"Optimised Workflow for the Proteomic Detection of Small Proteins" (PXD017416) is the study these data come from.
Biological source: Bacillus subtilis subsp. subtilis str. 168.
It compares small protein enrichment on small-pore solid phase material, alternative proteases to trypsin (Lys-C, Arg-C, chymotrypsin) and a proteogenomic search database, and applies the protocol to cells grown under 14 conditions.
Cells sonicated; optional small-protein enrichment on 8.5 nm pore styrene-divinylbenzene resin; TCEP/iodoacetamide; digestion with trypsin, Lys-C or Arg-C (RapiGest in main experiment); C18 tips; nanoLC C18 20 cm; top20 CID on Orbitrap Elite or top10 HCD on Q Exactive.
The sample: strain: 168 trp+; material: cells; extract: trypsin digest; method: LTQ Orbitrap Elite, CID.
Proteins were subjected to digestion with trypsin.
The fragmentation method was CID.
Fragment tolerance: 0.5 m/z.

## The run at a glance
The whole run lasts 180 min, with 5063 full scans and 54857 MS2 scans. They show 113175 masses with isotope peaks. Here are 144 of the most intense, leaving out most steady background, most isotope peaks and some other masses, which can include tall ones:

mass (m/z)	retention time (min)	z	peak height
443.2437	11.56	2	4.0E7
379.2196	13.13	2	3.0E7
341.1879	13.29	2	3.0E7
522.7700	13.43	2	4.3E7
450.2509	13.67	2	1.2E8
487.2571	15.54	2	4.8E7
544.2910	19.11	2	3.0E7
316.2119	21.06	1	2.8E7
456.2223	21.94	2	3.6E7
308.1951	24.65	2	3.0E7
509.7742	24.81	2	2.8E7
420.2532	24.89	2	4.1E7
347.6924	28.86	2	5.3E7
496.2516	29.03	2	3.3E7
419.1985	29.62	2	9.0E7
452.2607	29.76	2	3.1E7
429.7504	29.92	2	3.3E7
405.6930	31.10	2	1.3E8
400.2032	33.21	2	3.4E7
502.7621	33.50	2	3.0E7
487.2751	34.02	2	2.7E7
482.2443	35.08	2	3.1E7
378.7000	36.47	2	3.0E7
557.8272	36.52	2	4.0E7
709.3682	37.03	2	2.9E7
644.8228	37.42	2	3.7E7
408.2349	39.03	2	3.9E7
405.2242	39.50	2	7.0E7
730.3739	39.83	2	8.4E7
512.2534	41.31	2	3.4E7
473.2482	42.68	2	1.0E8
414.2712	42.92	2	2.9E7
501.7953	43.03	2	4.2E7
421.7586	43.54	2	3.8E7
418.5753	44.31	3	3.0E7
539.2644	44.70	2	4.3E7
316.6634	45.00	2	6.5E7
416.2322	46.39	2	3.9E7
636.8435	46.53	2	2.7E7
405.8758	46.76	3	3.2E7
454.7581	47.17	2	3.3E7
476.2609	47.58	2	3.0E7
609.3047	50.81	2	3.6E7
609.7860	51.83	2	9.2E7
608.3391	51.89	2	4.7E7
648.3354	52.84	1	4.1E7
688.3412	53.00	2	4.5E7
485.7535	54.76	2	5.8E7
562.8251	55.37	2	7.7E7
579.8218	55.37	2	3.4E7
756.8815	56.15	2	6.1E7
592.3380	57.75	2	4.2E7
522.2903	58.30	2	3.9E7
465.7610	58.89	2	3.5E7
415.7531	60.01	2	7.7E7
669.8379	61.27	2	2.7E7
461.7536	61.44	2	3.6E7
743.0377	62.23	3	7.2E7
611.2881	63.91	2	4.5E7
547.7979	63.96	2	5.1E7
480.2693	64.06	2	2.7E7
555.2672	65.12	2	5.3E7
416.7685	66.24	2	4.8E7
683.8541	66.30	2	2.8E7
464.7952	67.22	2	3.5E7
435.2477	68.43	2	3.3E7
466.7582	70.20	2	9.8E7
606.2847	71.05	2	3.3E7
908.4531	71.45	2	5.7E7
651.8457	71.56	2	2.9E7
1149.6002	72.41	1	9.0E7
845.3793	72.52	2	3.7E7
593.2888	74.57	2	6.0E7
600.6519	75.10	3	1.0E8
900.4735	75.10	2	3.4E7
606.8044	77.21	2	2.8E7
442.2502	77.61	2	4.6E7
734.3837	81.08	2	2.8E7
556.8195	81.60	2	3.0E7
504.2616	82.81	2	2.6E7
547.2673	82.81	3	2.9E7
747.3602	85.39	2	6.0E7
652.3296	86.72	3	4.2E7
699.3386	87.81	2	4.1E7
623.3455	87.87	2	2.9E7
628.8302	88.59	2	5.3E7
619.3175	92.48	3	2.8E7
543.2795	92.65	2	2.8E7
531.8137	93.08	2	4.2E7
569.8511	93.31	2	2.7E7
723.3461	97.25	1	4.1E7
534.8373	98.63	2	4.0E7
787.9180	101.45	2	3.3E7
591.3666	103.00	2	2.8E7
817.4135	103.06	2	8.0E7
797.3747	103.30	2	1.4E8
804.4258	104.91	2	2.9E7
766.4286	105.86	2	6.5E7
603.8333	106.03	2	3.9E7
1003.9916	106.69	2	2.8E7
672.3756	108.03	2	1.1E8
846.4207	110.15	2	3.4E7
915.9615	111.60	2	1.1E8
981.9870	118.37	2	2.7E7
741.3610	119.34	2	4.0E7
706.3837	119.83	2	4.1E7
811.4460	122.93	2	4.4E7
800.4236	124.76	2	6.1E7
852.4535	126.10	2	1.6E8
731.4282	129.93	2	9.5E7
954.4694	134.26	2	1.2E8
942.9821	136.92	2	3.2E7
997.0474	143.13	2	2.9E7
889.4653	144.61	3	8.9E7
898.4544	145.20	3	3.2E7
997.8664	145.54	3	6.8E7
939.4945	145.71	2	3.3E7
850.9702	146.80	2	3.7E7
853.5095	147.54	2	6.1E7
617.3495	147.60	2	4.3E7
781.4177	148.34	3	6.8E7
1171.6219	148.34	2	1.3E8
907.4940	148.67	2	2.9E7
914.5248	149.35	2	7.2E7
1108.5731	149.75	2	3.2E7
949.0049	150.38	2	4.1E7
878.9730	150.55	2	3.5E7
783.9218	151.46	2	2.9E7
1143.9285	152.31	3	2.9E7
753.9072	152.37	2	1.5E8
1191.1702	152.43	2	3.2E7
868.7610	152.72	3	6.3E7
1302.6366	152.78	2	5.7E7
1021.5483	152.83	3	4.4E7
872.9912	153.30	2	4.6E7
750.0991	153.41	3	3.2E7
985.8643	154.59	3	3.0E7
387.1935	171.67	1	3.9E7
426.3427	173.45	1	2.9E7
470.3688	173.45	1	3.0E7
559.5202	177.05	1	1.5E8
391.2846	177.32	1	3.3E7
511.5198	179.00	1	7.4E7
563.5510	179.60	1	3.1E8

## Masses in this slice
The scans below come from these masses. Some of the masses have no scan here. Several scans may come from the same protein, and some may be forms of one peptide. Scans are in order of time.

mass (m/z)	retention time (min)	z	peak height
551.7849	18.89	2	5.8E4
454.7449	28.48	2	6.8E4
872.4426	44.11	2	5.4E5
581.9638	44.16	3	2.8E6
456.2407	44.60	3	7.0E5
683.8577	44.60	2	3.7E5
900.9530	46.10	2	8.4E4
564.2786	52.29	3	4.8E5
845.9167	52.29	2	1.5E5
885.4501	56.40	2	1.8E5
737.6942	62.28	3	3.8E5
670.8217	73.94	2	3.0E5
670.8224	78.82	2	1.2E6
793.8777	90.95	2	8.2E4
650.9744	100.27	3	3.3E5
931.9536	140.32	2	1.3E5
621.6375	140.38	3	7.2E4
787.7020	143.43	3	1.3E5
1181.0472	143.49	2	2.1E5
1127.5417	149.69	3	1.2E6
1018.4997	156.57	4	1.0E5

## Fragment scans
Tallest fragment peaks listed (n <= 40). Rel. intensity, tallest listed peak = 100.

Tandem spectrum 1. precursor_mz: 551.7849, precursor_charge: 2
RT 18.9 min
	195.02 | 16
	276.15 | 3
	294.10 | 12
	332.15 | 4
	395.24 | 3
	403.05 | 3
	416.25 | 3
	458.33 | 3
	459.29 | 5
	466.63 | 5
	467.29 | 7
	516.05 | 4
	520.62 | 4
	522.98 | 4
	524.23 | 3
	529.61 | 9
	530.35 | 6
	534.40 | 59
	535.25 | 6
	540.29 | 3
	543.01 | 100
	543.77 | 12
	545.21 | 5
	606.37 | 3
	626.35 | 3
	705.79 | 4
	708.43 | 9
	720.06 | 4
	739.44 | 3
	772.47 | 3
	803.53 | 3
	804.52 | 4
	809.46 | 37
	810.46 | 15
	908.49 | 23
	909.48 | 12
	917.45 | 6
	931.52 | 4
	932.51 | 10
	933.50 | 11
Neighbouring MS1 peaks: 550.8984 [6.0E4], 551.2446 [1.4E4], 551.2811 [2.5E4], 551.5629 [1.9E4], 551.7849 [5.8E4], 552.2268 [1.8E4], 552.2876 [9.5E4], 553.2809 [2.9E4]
Peak annotations:
  416.25 y4
  545.21 y5 +E
  708.43 y6 +Y
  809.46 y7 +T
  908.49 y8 +V
  195.02 b2 +GH
  294.10 b3 +V
  395.24 b4 +T
  276.15 b3-H2O
  540.29 b5-H2O
  530.35 a5
  543.01 parent-H2O++
  810.46 y7 iso1
  909.48 y8 iso1
Best match: GHVTYEAVAR
Confidence: confident
Could also be: -

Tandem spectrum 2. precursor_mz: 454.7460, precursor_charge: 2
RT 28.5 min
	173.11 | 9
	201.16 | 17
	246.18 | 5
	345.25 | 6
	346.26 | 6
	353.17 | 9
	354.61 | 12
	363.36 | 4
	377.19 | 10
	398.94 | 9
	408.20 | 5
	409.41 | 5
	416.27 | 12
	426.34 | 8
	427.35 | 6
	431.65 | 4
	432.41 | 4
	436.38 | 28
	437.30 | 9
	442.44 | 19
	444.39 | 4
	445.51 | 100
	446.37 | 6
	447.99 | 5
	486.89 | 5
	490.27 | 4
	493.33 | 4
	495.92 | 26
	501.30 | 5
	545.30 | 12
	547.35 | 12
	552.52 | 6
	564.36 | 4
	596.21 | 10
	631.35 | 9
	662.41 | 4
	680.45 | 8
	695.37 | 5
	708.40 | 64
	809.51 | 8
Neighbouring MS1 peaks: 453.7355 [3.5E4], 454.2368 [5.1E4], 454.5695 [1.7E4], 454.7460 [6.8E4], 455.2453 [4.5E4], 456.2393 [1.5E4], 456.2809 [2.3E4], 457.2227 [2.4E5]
Against scan 1, this peptide measures about 194.08 Da lighter. Shared peaks include that scan's y4, y5, y6 and y7. Shifted by that mass: scan 1's b4 to 201.16 (b2 here).
Peak annotations:
  246.18 y2 +AR
  345.25 y3 +V
  416.27 y4 +A
  545.30 y5 +E
  708.40 y6 +Y
  809.51 y7 +T
  201.16 b2 +VT
  493.33 b4 +YE
  564.36 b5 +A
  346.26 b3-H2O
  173.11 a2
  445.51 parent-H2O++
Best match: VTYEAVAR
Confidence: confident
Could also be: -

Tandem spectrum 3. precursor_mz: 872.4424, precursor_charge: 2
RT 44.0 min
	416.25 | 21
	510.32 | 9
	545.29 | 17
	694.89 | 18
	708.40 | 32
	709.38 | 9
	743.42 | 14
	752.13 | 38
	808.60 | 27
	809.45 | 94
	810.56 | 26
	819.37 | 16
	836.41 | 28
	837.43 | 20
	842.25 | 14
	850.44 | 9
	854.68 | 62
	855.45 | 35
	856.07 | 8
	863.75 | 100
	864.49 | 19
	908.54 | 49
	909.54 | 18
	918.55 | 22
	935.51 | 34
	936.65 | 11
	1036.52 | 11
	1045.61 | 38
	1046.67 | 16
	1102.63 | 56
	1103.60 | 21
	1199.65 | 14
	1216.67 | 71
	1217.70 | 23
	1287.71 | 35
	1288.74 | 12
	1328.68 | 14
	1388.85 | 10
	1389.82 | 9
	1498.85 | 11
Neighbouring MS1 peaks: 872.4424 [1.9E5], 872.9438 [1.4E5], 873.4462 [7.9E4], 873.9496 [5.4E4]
Compared with scan 1, the neutral mass is about 641.32 Da heavier. The peaks in common include scan 1's y4, y5, y6, y7 and y8. Shifted by that mass: scan 1's b2 to 836.41 (b9 here), b3 to 935.51 (b10 here), b4 to 1036.52 (b11 here).
Peak annotations:
  416.25 y4
  545.29 y5 +E
  708.40 y6 +Y
  809.45 y7 +T
  908.54 y8 +V
  1045.61 y9 +H
  1102.63 y10 +G
  1216.67 y11 +N
  1287.71 y12 +A
  1388.85 y13 +T
  694.89 y13++
  752.13 y14++ +N
  808.60 y15++ +L
  836.41 b9
  935.51 b10 +V
  1036.52 b11 +T
  1199.65 b12 +Y
  1328.68 b13 +E
  1498.85 b15 +AV
  510.32 b6-H2O
  819.37 b9-NH3
  918.55 b10-NH3
  863.75 parent-H2O++
  709.38 y6 iso1
  810.56 y7 iso1
  909.54 y8 iso1
  936.65 b10 iso1
  1046.67 y9 iso1
  1103.60 y10 iso1
  1217.70 y11 iso1
  1288.74 y12 iso1
  1389.82 y13 iso1
Best match: AGLNTANGHVTYEAVAR
Confidence: confident
Could also be: -

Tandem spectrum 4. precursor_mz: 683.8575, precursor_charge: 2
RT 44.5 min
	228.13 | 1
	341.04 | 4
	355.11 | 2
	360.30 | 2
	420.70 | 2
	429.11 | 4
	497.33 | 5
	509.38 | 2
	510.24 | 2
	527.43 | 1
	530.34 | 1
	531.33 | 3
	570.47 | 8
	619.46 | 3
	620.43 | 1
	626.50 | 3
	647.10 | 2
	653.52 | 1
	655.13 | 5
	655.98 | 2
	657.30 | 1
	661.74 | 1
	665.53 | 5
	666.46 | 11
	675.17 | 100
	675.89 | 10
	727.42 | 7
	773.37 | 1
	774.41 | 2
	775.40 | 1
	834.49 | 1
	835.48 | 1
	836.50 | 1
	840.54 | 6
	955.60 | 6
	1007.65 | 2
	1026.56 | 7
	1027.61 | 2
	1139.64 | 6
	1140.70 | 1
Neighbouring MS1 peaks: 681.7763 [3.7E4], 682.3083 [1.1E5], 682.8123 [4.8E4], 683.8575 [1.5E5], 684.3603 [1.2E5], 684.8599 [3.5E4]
Peak annotations:
  360.30 y3 +GQR
  497.33 y4 +H
  626.50 y5 +E
  727.42 y6 +T
  840.54 y7 +L
  955.60 y8 +D
  1026.56 y9 +A
  1139.64 y10 +I
  570.47 y10++
  509.38 b5-H2O
  510.24 b5-NH3
  675.17 parent-H2O++
  1027.61 y9 iso1
  1140.70 y10 iso1
Best match: QVIADLTEHGQR
Confidence: confident
Could also be: -

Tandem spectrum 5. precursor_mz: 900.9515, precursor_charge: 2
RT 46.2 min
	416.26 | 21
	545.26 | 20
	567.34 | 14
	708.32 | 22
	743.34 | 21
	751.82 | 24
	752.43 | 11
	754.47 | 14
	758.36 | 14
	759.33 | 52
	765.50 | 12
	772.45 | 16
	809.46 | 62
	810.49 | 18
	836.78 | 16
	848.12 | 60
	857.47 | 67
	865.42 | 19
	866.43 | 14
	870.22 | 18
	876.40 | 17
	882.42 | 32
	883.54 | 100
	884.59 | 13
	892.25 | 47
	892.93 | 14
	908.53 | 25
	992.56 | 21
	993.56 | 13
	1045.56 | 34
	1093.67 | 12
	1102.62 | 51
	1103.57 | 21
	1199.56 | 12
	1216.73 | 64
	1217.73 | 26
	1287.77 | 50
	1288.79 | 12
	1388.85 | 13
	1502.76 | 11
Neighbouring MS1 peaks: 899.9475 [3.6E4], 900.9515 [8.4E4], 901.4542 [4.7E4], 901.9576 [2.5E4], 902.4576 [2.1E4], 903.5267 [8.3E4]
Peak annotations:
  416.26 y4
  545.26 y5 +E
  708.32 y6 +Y
  809.46 y7 +T
  908.53 y8 +V
  1045.56 y9 +H
  1102.62 y10 +G
  1216.73 y11 +N
  1287.77 y12 +A
  1388.85 y13 +T
  1502.76 y14 +N
  751.82 y14++
  992.56 b10
  1093.67 b11 +T
  1199.56 y11-NH3
  567.34 b6-H2O
  876.40 b9-NH3
  892.25 parent-H2O++
  810.49 y7 iso1
  993.56 b10 iso1
  1103.57 y10 iso1
  1217.73 y11 iso1
  1288.79 y12 iso1
Best match: [Carbamidomethyl]-AGLNTANGHVTYEAVAR
Confidence: doubtful
Could also be: -

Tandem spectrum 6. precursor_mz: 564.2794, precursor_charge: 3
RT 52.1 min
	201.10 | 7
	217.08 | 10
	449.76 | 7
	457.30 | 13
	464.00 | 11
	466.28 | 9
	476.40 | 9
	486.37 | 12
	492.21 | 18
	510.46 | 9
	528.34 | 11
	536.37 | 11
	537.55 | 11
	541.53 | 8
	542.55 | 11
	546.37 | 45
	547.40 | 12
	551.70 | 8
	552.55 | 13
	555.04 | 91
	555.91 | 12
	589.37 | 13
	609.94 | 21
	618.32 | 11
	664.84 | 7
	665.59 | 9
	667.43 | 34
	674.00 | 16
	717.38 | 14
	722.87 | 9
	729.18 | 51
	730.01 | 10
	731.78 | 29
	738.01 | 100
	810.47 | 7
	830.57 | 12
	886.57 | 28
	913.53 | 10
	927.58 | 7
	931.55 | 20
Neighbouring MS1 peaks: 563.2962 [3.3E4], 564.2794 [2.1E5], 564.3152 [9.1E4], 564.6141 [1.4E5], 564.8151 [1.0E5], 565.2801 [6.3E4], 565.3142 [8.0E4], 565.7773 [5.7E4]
Peak annotations:
  476.40 y4
  589.37 y5 +L
  464.00 y8++ +HSI
  528.34 y9++ +E
  609.94 y10++ +Y
  674.00 y11++ +Q
  449.76 y11+++
  738.01 y12++ +Q
  217.08 b2 +SE
  551.70 b9++
  618.32 b5-H2O
  486.37 b8-H2O++ or y12-H2O+++
Best match: SEQQYEHSILISEK
Confidence: confident
Could also be: -

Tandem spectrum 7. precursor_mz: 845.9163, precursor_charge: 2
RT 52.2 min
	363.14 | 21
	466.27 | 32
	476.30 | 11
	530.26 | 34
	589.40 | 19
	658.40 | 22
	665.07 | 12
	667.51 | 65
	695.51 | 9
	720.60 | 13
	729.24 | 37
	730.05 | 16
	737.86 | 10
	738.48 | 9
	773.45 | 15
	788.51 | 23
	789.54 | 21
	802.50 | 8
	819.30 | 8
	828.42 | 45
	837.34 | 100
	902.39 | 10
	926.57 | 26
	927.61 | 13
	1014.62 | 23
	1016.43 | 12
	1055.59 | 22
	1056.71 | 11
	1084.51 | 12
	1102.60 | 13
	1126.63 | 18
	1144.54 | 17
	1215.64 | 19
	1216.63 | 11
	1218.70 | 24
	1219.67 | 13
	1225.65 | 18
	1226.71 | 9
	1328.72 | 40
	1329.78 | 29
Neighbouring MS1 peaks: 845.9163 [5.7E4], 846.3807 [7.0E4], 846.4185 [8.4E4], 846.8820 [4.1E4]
The same neutral mass as scan 6, in a different charge state and at about the same time. The peaks in common include that scan's y4, y5 and y12++.
Peak annotations:
  363.14 y3 +SEK
  476.30 y4 +I
  589.40 y5 +L
  789.54 y7 +SI
  926.57 y8 +H
  1055.59 y9 +E
  1218.70 y10 +Y
  737.86 y12++ +QQ
  802.50 y13++ +E
  902.39 b7
  1102.60 b9 +SI
  1215.64 b10 +L
  1328.72 b11 +I
  1084.51 b9-H2O
  665.07 b11++ or y11-H2O++
  837.34 parent-H2O++
  927.61 y8 iso1
  1056.71 y9 iso1
  1216.63 b10 iso1
  1219.67 y10 iso1
  1329.78 b11 iso1
Best match: SEQQYEHSILISEK
Confidence: confident
Could also be: -

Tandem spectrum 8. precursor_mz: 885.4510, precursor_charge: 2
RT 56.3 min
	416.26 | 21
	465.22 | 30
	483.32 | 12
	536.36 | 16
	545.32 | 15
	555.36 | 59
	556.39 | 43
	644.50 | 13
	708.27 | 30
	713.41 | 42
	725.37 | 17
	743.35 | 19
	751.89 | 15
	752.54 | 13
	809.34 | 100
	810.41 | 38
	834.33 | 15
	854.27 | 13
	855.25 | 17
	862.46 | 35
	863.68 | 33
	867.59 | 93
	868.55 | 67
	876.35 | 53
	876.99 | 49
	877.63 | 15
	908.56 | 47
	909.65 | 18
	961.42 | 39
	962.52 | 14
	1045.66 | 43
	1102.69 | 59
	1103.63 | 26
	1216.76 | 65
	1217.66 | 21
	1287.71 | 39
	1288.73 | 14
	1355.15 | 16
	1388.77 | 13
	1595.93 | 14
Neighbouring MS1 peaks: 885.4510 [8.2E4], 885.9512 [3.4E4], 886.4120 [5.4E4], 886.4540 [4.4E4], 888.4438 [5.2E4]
Compared with scan 3, the neutral mass is about 26.02 Da heavier. The peaks in common include scan 3's y7, y8, y9, y10, y11, y12, y13 and y14++. Shifted by that mass: scan 3's b9 to 862.46, b10 to 961.42.
Peak annotations:
  416.26 y4
  545.32 y5 +E
  708.27 y6 +Y
  809.34 y7 +T
  908.56 y8 +V
  1045.66 y9 +H
  1102.69 y10 +G
  1216.76 y11 +N
  1287.71 y12 +A
  644.50 y12++
  1388.77 y13 +T
  751.89 y14++ +N
  483.32 b5
  725.37 b8 +ANG
  862.46 b9 +H
  961.42 b10 +V
  713.41 b14++
  1595.93 b16 +VA
  465.22 b5-H2O
  536.36 b6-H2O
  876.35 parent-H2O++
  810.41 y7 iso1
  909.65 y8 iso1
  962.52 b10 iso1
  1103.63 y10 iso1
  1217.66 y11 iso1
  1288.73 y12 iso1
Best match: [Delta:H(2)C(2)]-AGLNTANGHVTYEAVAR
Confidence: leaning
Could also be: -

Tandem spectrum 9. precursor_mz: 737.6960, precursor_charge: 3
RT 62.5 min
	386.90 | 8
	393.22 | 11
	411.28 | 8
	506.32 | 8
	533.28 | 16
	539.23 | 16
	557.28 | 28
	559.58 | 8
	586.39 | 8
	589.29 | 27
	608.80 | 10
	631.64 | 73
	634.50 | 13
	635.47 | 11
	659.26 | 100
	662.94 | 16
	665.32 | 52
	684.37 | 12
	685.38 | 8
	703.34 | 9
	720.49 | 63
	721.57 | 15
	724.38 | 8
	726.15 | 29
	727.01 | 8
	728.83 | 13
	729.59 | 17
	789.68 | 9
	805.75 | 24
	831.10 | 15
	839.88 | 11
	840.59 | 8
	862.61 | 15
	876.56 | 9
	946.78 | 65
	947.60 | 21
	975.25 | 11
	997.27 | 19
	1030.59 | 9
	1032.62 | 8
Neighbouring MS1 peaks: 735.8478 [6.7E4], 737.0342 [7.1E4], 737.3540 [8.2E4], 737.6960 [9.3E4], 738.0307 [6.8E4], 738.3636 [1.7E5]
Peak annotations:
  586.39 y5
  386.90 y7++ +GE
  608.80 y11++
  805.75 y15++
  862.61 y16++ +N
  946.78 y18++ +PA
  631.64 y18+++
  997.27 y19++ +T
  665.32 y19+++
  1032.62 y20++ +A
  662.94 b13++
  720.49 b14++ +N[Deamidated]
  589.29 b12-H2O++
Best match: FATPANPAPQLSEN[Deamidated]GEPGKER
Confidence: leaning
Could also be: -

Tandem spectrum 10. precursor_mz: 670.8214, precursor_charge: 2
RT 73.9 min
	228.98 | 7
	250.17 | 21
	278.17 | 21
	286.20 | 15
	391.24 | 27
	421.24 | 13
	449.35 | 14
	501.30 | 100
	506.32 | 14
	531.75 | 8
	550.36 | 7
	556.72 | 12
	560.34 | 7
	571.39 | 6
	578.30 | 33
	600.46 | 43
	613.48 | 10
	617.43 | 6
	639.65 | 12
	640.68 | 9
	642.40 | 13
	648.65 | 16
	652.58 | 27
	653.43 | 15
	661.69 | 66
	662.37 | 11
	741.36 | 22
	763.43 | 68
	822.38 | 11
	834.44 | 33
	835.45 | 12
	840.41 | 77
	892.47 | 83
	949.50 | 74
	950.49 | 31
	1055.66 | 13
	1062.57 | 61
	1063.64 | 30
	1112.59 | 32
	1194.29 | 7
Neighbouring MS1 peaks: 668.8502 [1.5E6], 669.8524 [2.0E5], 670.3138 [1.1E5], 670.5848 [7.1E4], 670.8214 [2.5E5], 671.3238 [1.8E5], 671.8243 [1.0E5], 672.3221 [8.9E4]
Peak annotations:
  501.30 y4
  600.46 y5 +V
  763.43 y6 +Y
  892.47 y7 +E
  1055.66 y8 +Y
  1112.59 y9 +G
  556.72 y9++
  613.48 y10++ +L
  228.98 b2 +DL
  286.20 b3 +G
  449.35 b4 +Y
  578.30 b5 +E
  741.36 b6 +Y
  840.41 b7 +V
  560.34 b5-H2O
  822.38 b7-H2O
  421.24 a4
  550.36 a5
  661.69 parent-H2O++
Best match: DLGYEYVPAE[Carbamidomethyl]K
Confidence: leaning
Could also be: -

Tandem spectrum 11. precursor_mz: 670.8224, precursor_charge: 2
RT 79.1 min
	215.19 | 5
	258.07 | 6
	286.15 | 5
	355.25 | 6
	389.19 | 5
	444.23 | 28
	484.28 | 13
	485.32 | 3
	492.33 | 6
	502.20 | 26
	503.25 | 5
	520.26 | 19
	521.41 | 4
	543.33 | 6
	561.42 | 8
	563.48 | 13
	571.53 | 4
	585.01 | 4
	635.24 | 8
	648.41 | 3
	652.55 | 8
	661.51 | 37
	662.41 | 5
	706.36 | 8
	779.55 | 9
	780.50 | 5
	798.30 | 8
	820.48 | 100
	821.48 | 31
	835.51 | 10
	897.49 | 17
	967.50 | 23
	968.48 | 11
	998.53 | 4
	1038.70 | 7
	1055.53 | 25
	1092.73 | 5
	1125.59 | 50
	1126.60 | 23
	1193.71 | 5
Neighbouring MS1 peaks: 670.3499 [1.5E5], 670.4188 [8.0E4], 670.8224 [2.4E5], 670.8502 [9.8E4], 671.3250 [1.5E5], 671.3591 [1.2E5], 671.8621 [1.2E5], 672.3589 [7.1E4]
Peak annotations:
  444.23 y4
  543.33 y5 +V
  706.36 y6 +Y
  835.51 y7 +E
  998.53 y8 +Y
  1055.53 y9 +G
  585.01 y10++ +L
  286.15 b2 +[Carbamidomethyl]-DL
  635.24 b5 +GYE
  798.30 b6 +Y
  897.49 b7 +V
  661.51 parent-H2O++
Best match: [Carbamidomethyl]-DLGYEYVPAEK
Confidence: leaning
Could also be: D[Carbamidomethyl]LGYEYVPAEK, doubtful

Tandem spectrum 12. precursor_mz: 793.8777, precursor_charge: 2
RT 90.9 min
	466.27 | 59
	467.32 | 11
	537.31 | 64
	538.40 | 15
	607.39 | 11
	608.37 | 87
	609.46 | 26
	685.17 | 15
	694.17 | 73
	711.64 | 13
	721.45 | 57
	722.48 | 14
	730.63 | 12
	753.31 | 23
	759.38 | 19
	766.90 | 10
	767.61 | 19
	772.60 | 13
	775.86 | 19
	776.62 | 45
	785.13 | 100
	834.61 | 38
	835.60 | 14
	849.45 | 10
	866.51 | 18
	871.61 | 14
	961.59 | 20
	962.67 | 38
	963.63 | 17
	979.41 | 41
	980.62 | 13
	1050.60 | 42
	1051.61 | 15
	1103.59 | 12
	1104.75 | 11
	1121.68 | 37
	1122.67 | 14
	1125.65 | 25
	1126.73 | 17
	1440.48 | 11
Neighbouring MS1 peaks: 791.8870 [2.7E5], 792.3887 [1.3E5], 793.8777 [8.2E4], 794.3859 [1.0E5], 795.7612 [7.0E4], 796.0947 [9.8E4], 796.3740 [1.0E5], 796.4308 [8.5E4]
Peak annotations:
  466.27 y4
  537.31 y5 +A
  608.37 y6 +A
  721.45 y7 +L
  834.61 y8 +L
  962.67 y9 +Q
  1125.65 y10 +Y
  694.17 y12++ +TC[Carbamidomethyl]
  753.31 b6
  866.51 b7 +L
  979.41 b8 +L
  1050.60 b9 +A
  1121.68 b10 +A
  607.39 b5-H2O
  849.45 b7-NH3
  961.59 b8-H2O
  1103.59 b10-H2O
  785.13 parent-H2O++
  467.32 y4 iso1
  538.40 y5 iso1
  609.46 y6 iso1
  722.48 y7 iso1
  835.60 y8 iso1
  963.63 y9 iso1
  1051.61 b9 iso1
  1122.67 b10 iso1
  1126.73 y10 iso1
Best match: AETC[Carbamidomethyl]YQLLAAN[Deamidated]GFK
Confidence: fairly confident
Could also be: -

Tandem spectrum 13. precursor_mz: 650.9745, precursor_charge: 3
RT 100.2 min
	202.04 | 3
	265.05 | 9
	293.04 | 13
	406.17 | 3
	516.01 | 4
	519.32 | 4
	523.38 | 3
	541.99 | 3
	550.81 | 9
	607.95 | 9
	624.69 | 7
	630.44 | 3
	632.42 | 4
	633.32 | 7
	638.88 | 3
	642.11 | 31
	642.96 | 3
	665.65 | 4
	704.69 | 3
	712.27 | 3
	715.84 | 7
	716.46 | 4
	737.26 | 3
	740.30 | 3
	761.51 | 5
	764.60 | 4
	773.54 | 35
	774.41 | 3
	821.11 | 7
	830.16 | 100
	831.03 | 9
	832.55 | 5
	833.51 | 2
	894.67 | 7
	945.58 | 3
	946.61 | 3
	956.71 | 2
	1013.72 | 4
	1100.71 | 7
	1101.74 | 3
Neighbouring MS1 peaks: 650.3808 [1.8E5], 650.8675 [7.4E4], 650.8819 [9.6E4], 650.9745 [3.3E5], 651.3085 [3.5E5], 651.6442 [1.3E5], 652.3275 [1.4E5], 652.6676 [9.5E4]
Peak annotations:
  607.95 y10++
  665.65 y11++ +D
  773.54 y13++ +DT
  830.16 y14++ +I
  894.67 y15++ +E
  293.04 b2 +YE
  406.17 b3 +I
  737.26 b6 +DTD
  265.05 a2
Best match: YEIDTDSPHFEILESR
Confidence: fairly confident
Could also be: -

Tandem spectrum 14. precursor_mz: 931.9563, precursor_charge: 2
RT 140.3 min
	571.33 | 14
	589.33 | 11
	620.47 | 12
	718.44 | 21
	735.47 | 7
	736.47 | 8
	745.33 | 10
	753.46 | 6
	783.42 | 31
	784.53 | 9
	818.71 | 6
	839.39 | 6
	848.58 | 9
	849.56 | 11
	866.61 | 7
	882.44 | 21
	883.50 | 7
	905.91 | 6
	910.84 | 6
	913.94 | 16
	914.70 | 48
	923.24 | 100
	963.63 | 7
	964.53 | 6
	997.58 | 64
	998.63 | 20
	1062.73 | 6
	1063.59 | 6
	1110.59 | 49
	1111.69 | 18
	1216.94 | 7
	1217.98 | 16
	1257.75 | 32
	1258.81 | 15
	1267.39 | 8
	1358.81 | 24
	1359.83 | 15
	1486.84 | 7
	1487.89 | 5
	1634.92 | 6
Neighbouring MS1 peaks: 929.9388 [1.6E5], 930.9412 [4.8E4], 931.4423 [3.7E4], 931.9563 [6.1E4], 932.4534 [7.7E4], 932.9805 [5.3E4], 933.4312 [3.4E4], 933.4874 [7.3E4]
Peak annotations:
  620.47 y5
  783.42 y6 +Y
  882.44 y7 +V
  997.58 y8 +D
  1110.59 y9 +I
  1257.75 y10 +F
  1358.81 y11 +T
  753.46 b6
  866.61 b7 +I
  589.33 b5-NH3
  735.47 b6-H2O
  736.47 b6-NH3
  848.58 b7-H2O
  849.56 b7-NH3
  963.63 b8-H2O
  1062.73 b9-H2O
  923.24 parent-H2O++
  784.53 y6 iso1
  883.50 y7 iso1
  998.63 y8 iso1
  1111.69 y9 iso1
  1258.81 y10 iso1
  1359.83 y11 iso1
Best match: QTFQTFIDVYNEMVK
Confidence: confident
Could also be: -

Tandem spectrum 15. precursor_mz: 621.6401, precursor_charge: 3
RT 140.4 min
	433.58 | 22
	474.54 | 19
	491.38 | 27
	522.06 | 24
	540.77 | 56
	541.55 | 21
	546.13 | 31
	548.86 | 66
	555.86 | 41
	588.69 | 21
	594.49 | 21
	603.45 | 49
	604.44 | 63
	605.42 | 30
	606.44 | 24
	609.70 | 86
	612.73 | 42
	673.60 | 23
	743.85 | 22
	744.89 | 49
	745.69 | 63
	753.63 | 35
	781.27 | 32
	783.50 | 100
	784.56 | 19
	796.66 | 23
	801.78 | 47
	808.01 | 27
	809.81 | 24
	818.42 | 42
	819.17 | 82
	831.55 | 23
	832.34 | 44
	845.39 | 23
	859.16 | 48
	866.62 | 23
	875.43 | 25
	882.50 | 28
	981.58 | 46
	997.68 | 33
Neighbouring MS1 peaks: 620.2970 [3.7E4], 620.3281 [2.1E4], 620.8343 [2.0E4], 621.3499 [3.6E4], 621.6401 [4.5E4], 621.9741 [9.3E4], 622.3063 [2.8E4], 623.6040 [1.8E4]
Same neutral mass as scan 14, at another charge and at about the same time. Recurring here: that scan's b7, y6, y7 and y8.
Peak annotations:
  783.50 y6
  882.50 y7 +V
  997.68 y8 +D
  555.86 y9++ +I
  866.62 b7
  981.58 b8 +D
  491.38 b8++
  540.77 b9++ +V
  809.81 b13++
  859.16 b14++ +V
  743.85 y12++ or b12++
  784.56 y6 iso1
Best match: QTFQTFIDVYNEMVK
Confidence: fairly confident
Could also be: -

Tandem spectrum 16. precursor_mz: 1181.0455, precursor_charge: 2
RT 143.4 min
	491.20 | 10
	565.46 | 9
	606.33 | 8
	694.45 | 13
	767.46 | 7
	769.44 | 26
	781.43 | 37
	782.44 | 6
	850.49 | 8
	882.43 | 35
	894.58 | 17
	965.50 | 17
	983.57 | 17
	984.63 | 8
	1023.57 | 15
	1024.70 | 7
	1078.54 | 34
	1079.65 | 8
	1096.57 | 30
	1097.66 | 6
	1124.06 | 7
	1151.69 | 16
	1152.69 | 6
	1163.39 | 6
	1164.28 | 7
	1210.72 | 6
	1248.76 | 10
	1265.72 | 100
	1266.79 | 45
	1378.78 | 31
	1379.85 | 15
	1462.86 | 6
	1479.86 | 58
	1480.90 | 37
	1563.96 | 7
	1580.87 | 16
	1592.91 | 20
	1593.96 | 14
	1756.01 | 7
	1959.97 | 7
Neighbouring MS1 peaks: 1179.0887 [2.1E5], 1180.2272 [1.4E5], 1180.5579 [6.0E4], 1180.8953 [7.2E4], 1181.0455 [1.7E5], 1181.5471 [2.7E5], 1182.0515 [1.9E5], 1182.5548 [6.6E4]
Peak annotations:
  565.46 y4
  694.45 y5 +E
  781.43 y6 +S
  894.58 y7 +L
  1023.57 y8 +E
  1151.69 y9 +Q
  1265.72 y10 +N
  1378.78 y11 +I
  1479.86 y12 +T
  1592.91 y13 +L
  1756.01 y14 +Y
  491.20 b4
  606.33 b5 +D
  769.44 b6 +Y
  882.43 b7 +L
  983.57 b8 +T
  1096.57 b9 +I
  1210.72 b10 +N
  1580.87 b13 +QEL
  1959.97 b16 +SEY
  1248.76 y10-NH3
  1462.86 y12-NH3
  965.50 b8-H2O
  1078.54 b9-H2O
  1563.96 b13-NH3
  782.44 y6 iso1
  984.63 b8 iso1
  1024.70 y8 iso1
  1079.65 b9-H2O iso1
  1097.66 b9 iso1
  1152.69 y9 iso1
  1266.79 y10 iso1
  1379.85 y11 iso1
  1480.90 y12 iso1
  1593.96 y13 iso1
Best match: DPYDDYLTINQELSEYNLR
Confidence: confident
Could also be: -

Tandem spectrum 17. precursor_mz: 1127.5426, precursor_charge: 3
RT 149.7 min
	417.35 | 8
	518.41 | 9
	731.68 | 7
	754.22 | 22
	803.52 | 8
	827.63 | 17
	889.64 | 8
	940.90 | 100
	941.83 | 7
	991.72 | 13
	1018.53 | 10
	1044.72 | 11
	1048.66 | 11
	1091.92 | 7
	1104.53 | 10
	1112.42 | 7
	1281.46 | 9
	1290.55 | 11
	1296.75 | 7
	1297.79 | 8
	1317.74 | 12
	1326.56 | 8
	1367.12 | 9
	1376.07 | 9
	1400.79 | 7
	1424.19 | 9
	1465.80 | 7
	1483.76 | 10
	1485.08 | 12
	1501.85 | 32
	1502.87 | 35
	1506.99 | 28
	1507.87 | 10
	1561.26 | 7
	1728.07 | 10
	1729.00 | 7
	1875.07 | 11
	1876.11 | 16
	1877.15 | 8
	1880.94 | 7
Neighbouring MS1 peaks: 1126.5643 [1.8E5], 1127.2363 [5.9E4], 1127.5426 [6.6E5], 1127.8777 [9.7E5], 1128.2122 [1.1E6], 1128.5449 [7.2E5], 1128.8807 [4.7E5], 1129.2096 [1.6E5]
Peak annotations:
  417.35 y3 +QNR
  518.41 y4 +T
  889.64 y7 +EEL
  1018.53 y8 +E
  1296.75 y10 +YD
  1506.99 y12 +PL
  754.22 y12++
  827.63 y13++ +F
  940.90 y15++ +PE
  1290.55 y21++
  731.68 b6
  1044.72 b9 +ANQ
  1400.79 b12 +LEN
  1501.85 b13 +T
  1728.07 b15 +PE
  1875.07 b16 +F
  1376.07 b23++
  1281.46 y21-H2O++
  1483.76 b13-H2O
  1502.87 b13 iso1
  1507.87 y12 iso1
  1729.00 b15 iso1
  1876.11 b16 iso1
Best match: ELLFEVANQLENTPEFPLYDEEELTQNR
Confidence: fairly confident
Could also be: -

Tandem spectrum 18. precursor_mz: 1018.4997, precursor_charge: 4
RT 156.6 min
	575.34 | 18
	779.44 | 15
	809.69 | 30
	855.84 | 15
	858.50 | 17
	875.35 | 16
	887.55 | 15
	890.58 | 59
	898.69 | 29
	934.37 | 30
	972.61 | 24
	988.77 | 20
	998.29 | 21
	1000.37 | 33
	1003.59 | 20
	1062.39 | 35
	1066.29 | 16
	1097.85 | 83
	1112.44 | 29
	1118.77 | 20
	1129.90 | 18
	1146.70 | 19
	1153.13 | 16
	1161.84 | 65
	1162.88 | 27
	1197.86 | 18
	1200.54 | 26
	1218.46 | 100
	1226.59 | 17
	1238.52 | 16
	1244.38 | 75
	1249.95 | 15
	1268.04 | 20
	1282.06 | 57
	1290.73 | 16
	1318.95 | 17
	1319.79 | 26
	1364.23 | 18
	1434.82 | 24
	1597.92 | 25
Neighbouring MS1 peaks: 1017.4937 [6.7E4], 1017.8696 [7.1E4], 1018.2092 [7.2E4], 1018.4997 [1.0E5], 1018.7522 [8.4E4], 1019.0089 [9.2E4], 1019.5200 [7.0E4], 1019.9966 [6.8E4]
Peak annotations:
  934.37 y20++
  998.29 y21++ +Q
  1062.39 y22++ +Q
  1097.85 y23++ +A
  1161.84 y24++ +Q
  1218.46 y25++ +I
  1268.04 y26++ +V
  1318.95 y27++ +T
  1244.38 y37+++
  1282.06 y38+++ +L
  1319.79 y39+++ +L
  858.50 b8
  1153.13 y24-H2O++
  1003.59 b9-H2O
  1434.82 b28-H2O++
Best match: NLLMESGLYTAIETVIQAQQAAATAAIISSTAASHTHDGN[Deamidated]
Confidence: leaning
Could also be: -

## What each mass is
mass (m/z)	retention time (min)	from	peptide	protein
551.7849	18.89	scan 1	GHVTYEAVAR	ald
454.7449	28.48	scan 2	VTYEAVAR	ald
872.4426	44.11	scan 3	AGLNTANGHVTYEAVAR	ald
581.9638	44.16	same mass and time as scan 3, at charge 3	AGLNTANGHVTYEAVAR	ald
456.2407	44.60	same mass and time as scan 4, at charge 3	QVIADLTEHGQR	obg
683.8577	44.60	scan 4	QVIADLTEHGQR	obg
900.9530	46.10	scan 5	[Carbamidomethyl]-AGLNTANGHVTYEAVAR (only a guess)	ald, if the peptide is right
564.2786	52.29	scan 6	SEQQYEHSILISEK	ywqK
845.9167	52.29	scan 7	SEQQYEHSILISEK	ywqK
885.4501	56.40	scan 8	[Delta:H(2)C(2)]-AGLNTANGHVTYEAVAR (uncertain)	ald, if the peptide is right
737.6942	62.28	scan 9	FATPANPAPQLSEN[Deamidated]GEPGKER (uncertain)	obg, if the peptide is right
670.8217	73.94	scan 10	DLGYEYVPAE[Carbamidomethyl]K (uncertain)	ald, if the peptide is right
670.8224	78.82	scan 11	[Carbamidomethyl]-DLGYEYVPAEK (site uncertain)	ald
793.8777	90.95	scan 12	AETC[Carbamidomethyl]YQLLAAN[Deamidated]GFK	yeaA
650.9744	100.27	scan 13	YEIDTDSPHFEILESR	ywqK
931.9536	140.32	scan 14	QTFQTFIDVYNEMVK	yeaA
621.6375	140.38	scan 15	QTFQTFIDVYNEMVK	yeaA
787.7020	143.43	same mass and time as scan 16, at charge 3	DPYDDYLTINQELSEYNLR	obg
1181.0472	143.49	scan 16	DPYDDYLTINQELSEYNLR	obg
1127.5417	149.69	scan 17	ELLFEVANQLENTPEFPLYDEEELTQNR	obg
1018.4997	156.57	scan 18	NLLMESGLYTAIETVIQAQQAAATAAIISSTAASHTHDGN[Deamidated] (uncertain)	yeaA, if the peptide is right

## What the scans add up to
- Scans 1, 2, 3 and 11: 4 peptides of Alanine dehydrogenase (ald, Q08352). These scans cover residues 340-367 of its 378 residues. Scans 5, 8 and 10 may belong here too.
- Scans 4, 16 and 17: 3 peptides of GTPase Obg (obg, P20964). These scans cover residues 102-113, 253-271 and 319-346 of its 428 residues. Scan 9 may belong here too.
- Scans 6, 7 and 13: 2 peptides of Immunity protein YwqK (ywqK, P96723). These scans cover residues 104-117 and 129-144 of its 154 residues.
- Scans 12, 14 and 15: 2 peptides of Uncharacterized protein YeaA (yeaA, O34803). These scans cover residues 92-106 and 178-191 of its 329 residues. Scan 18 may belong here too.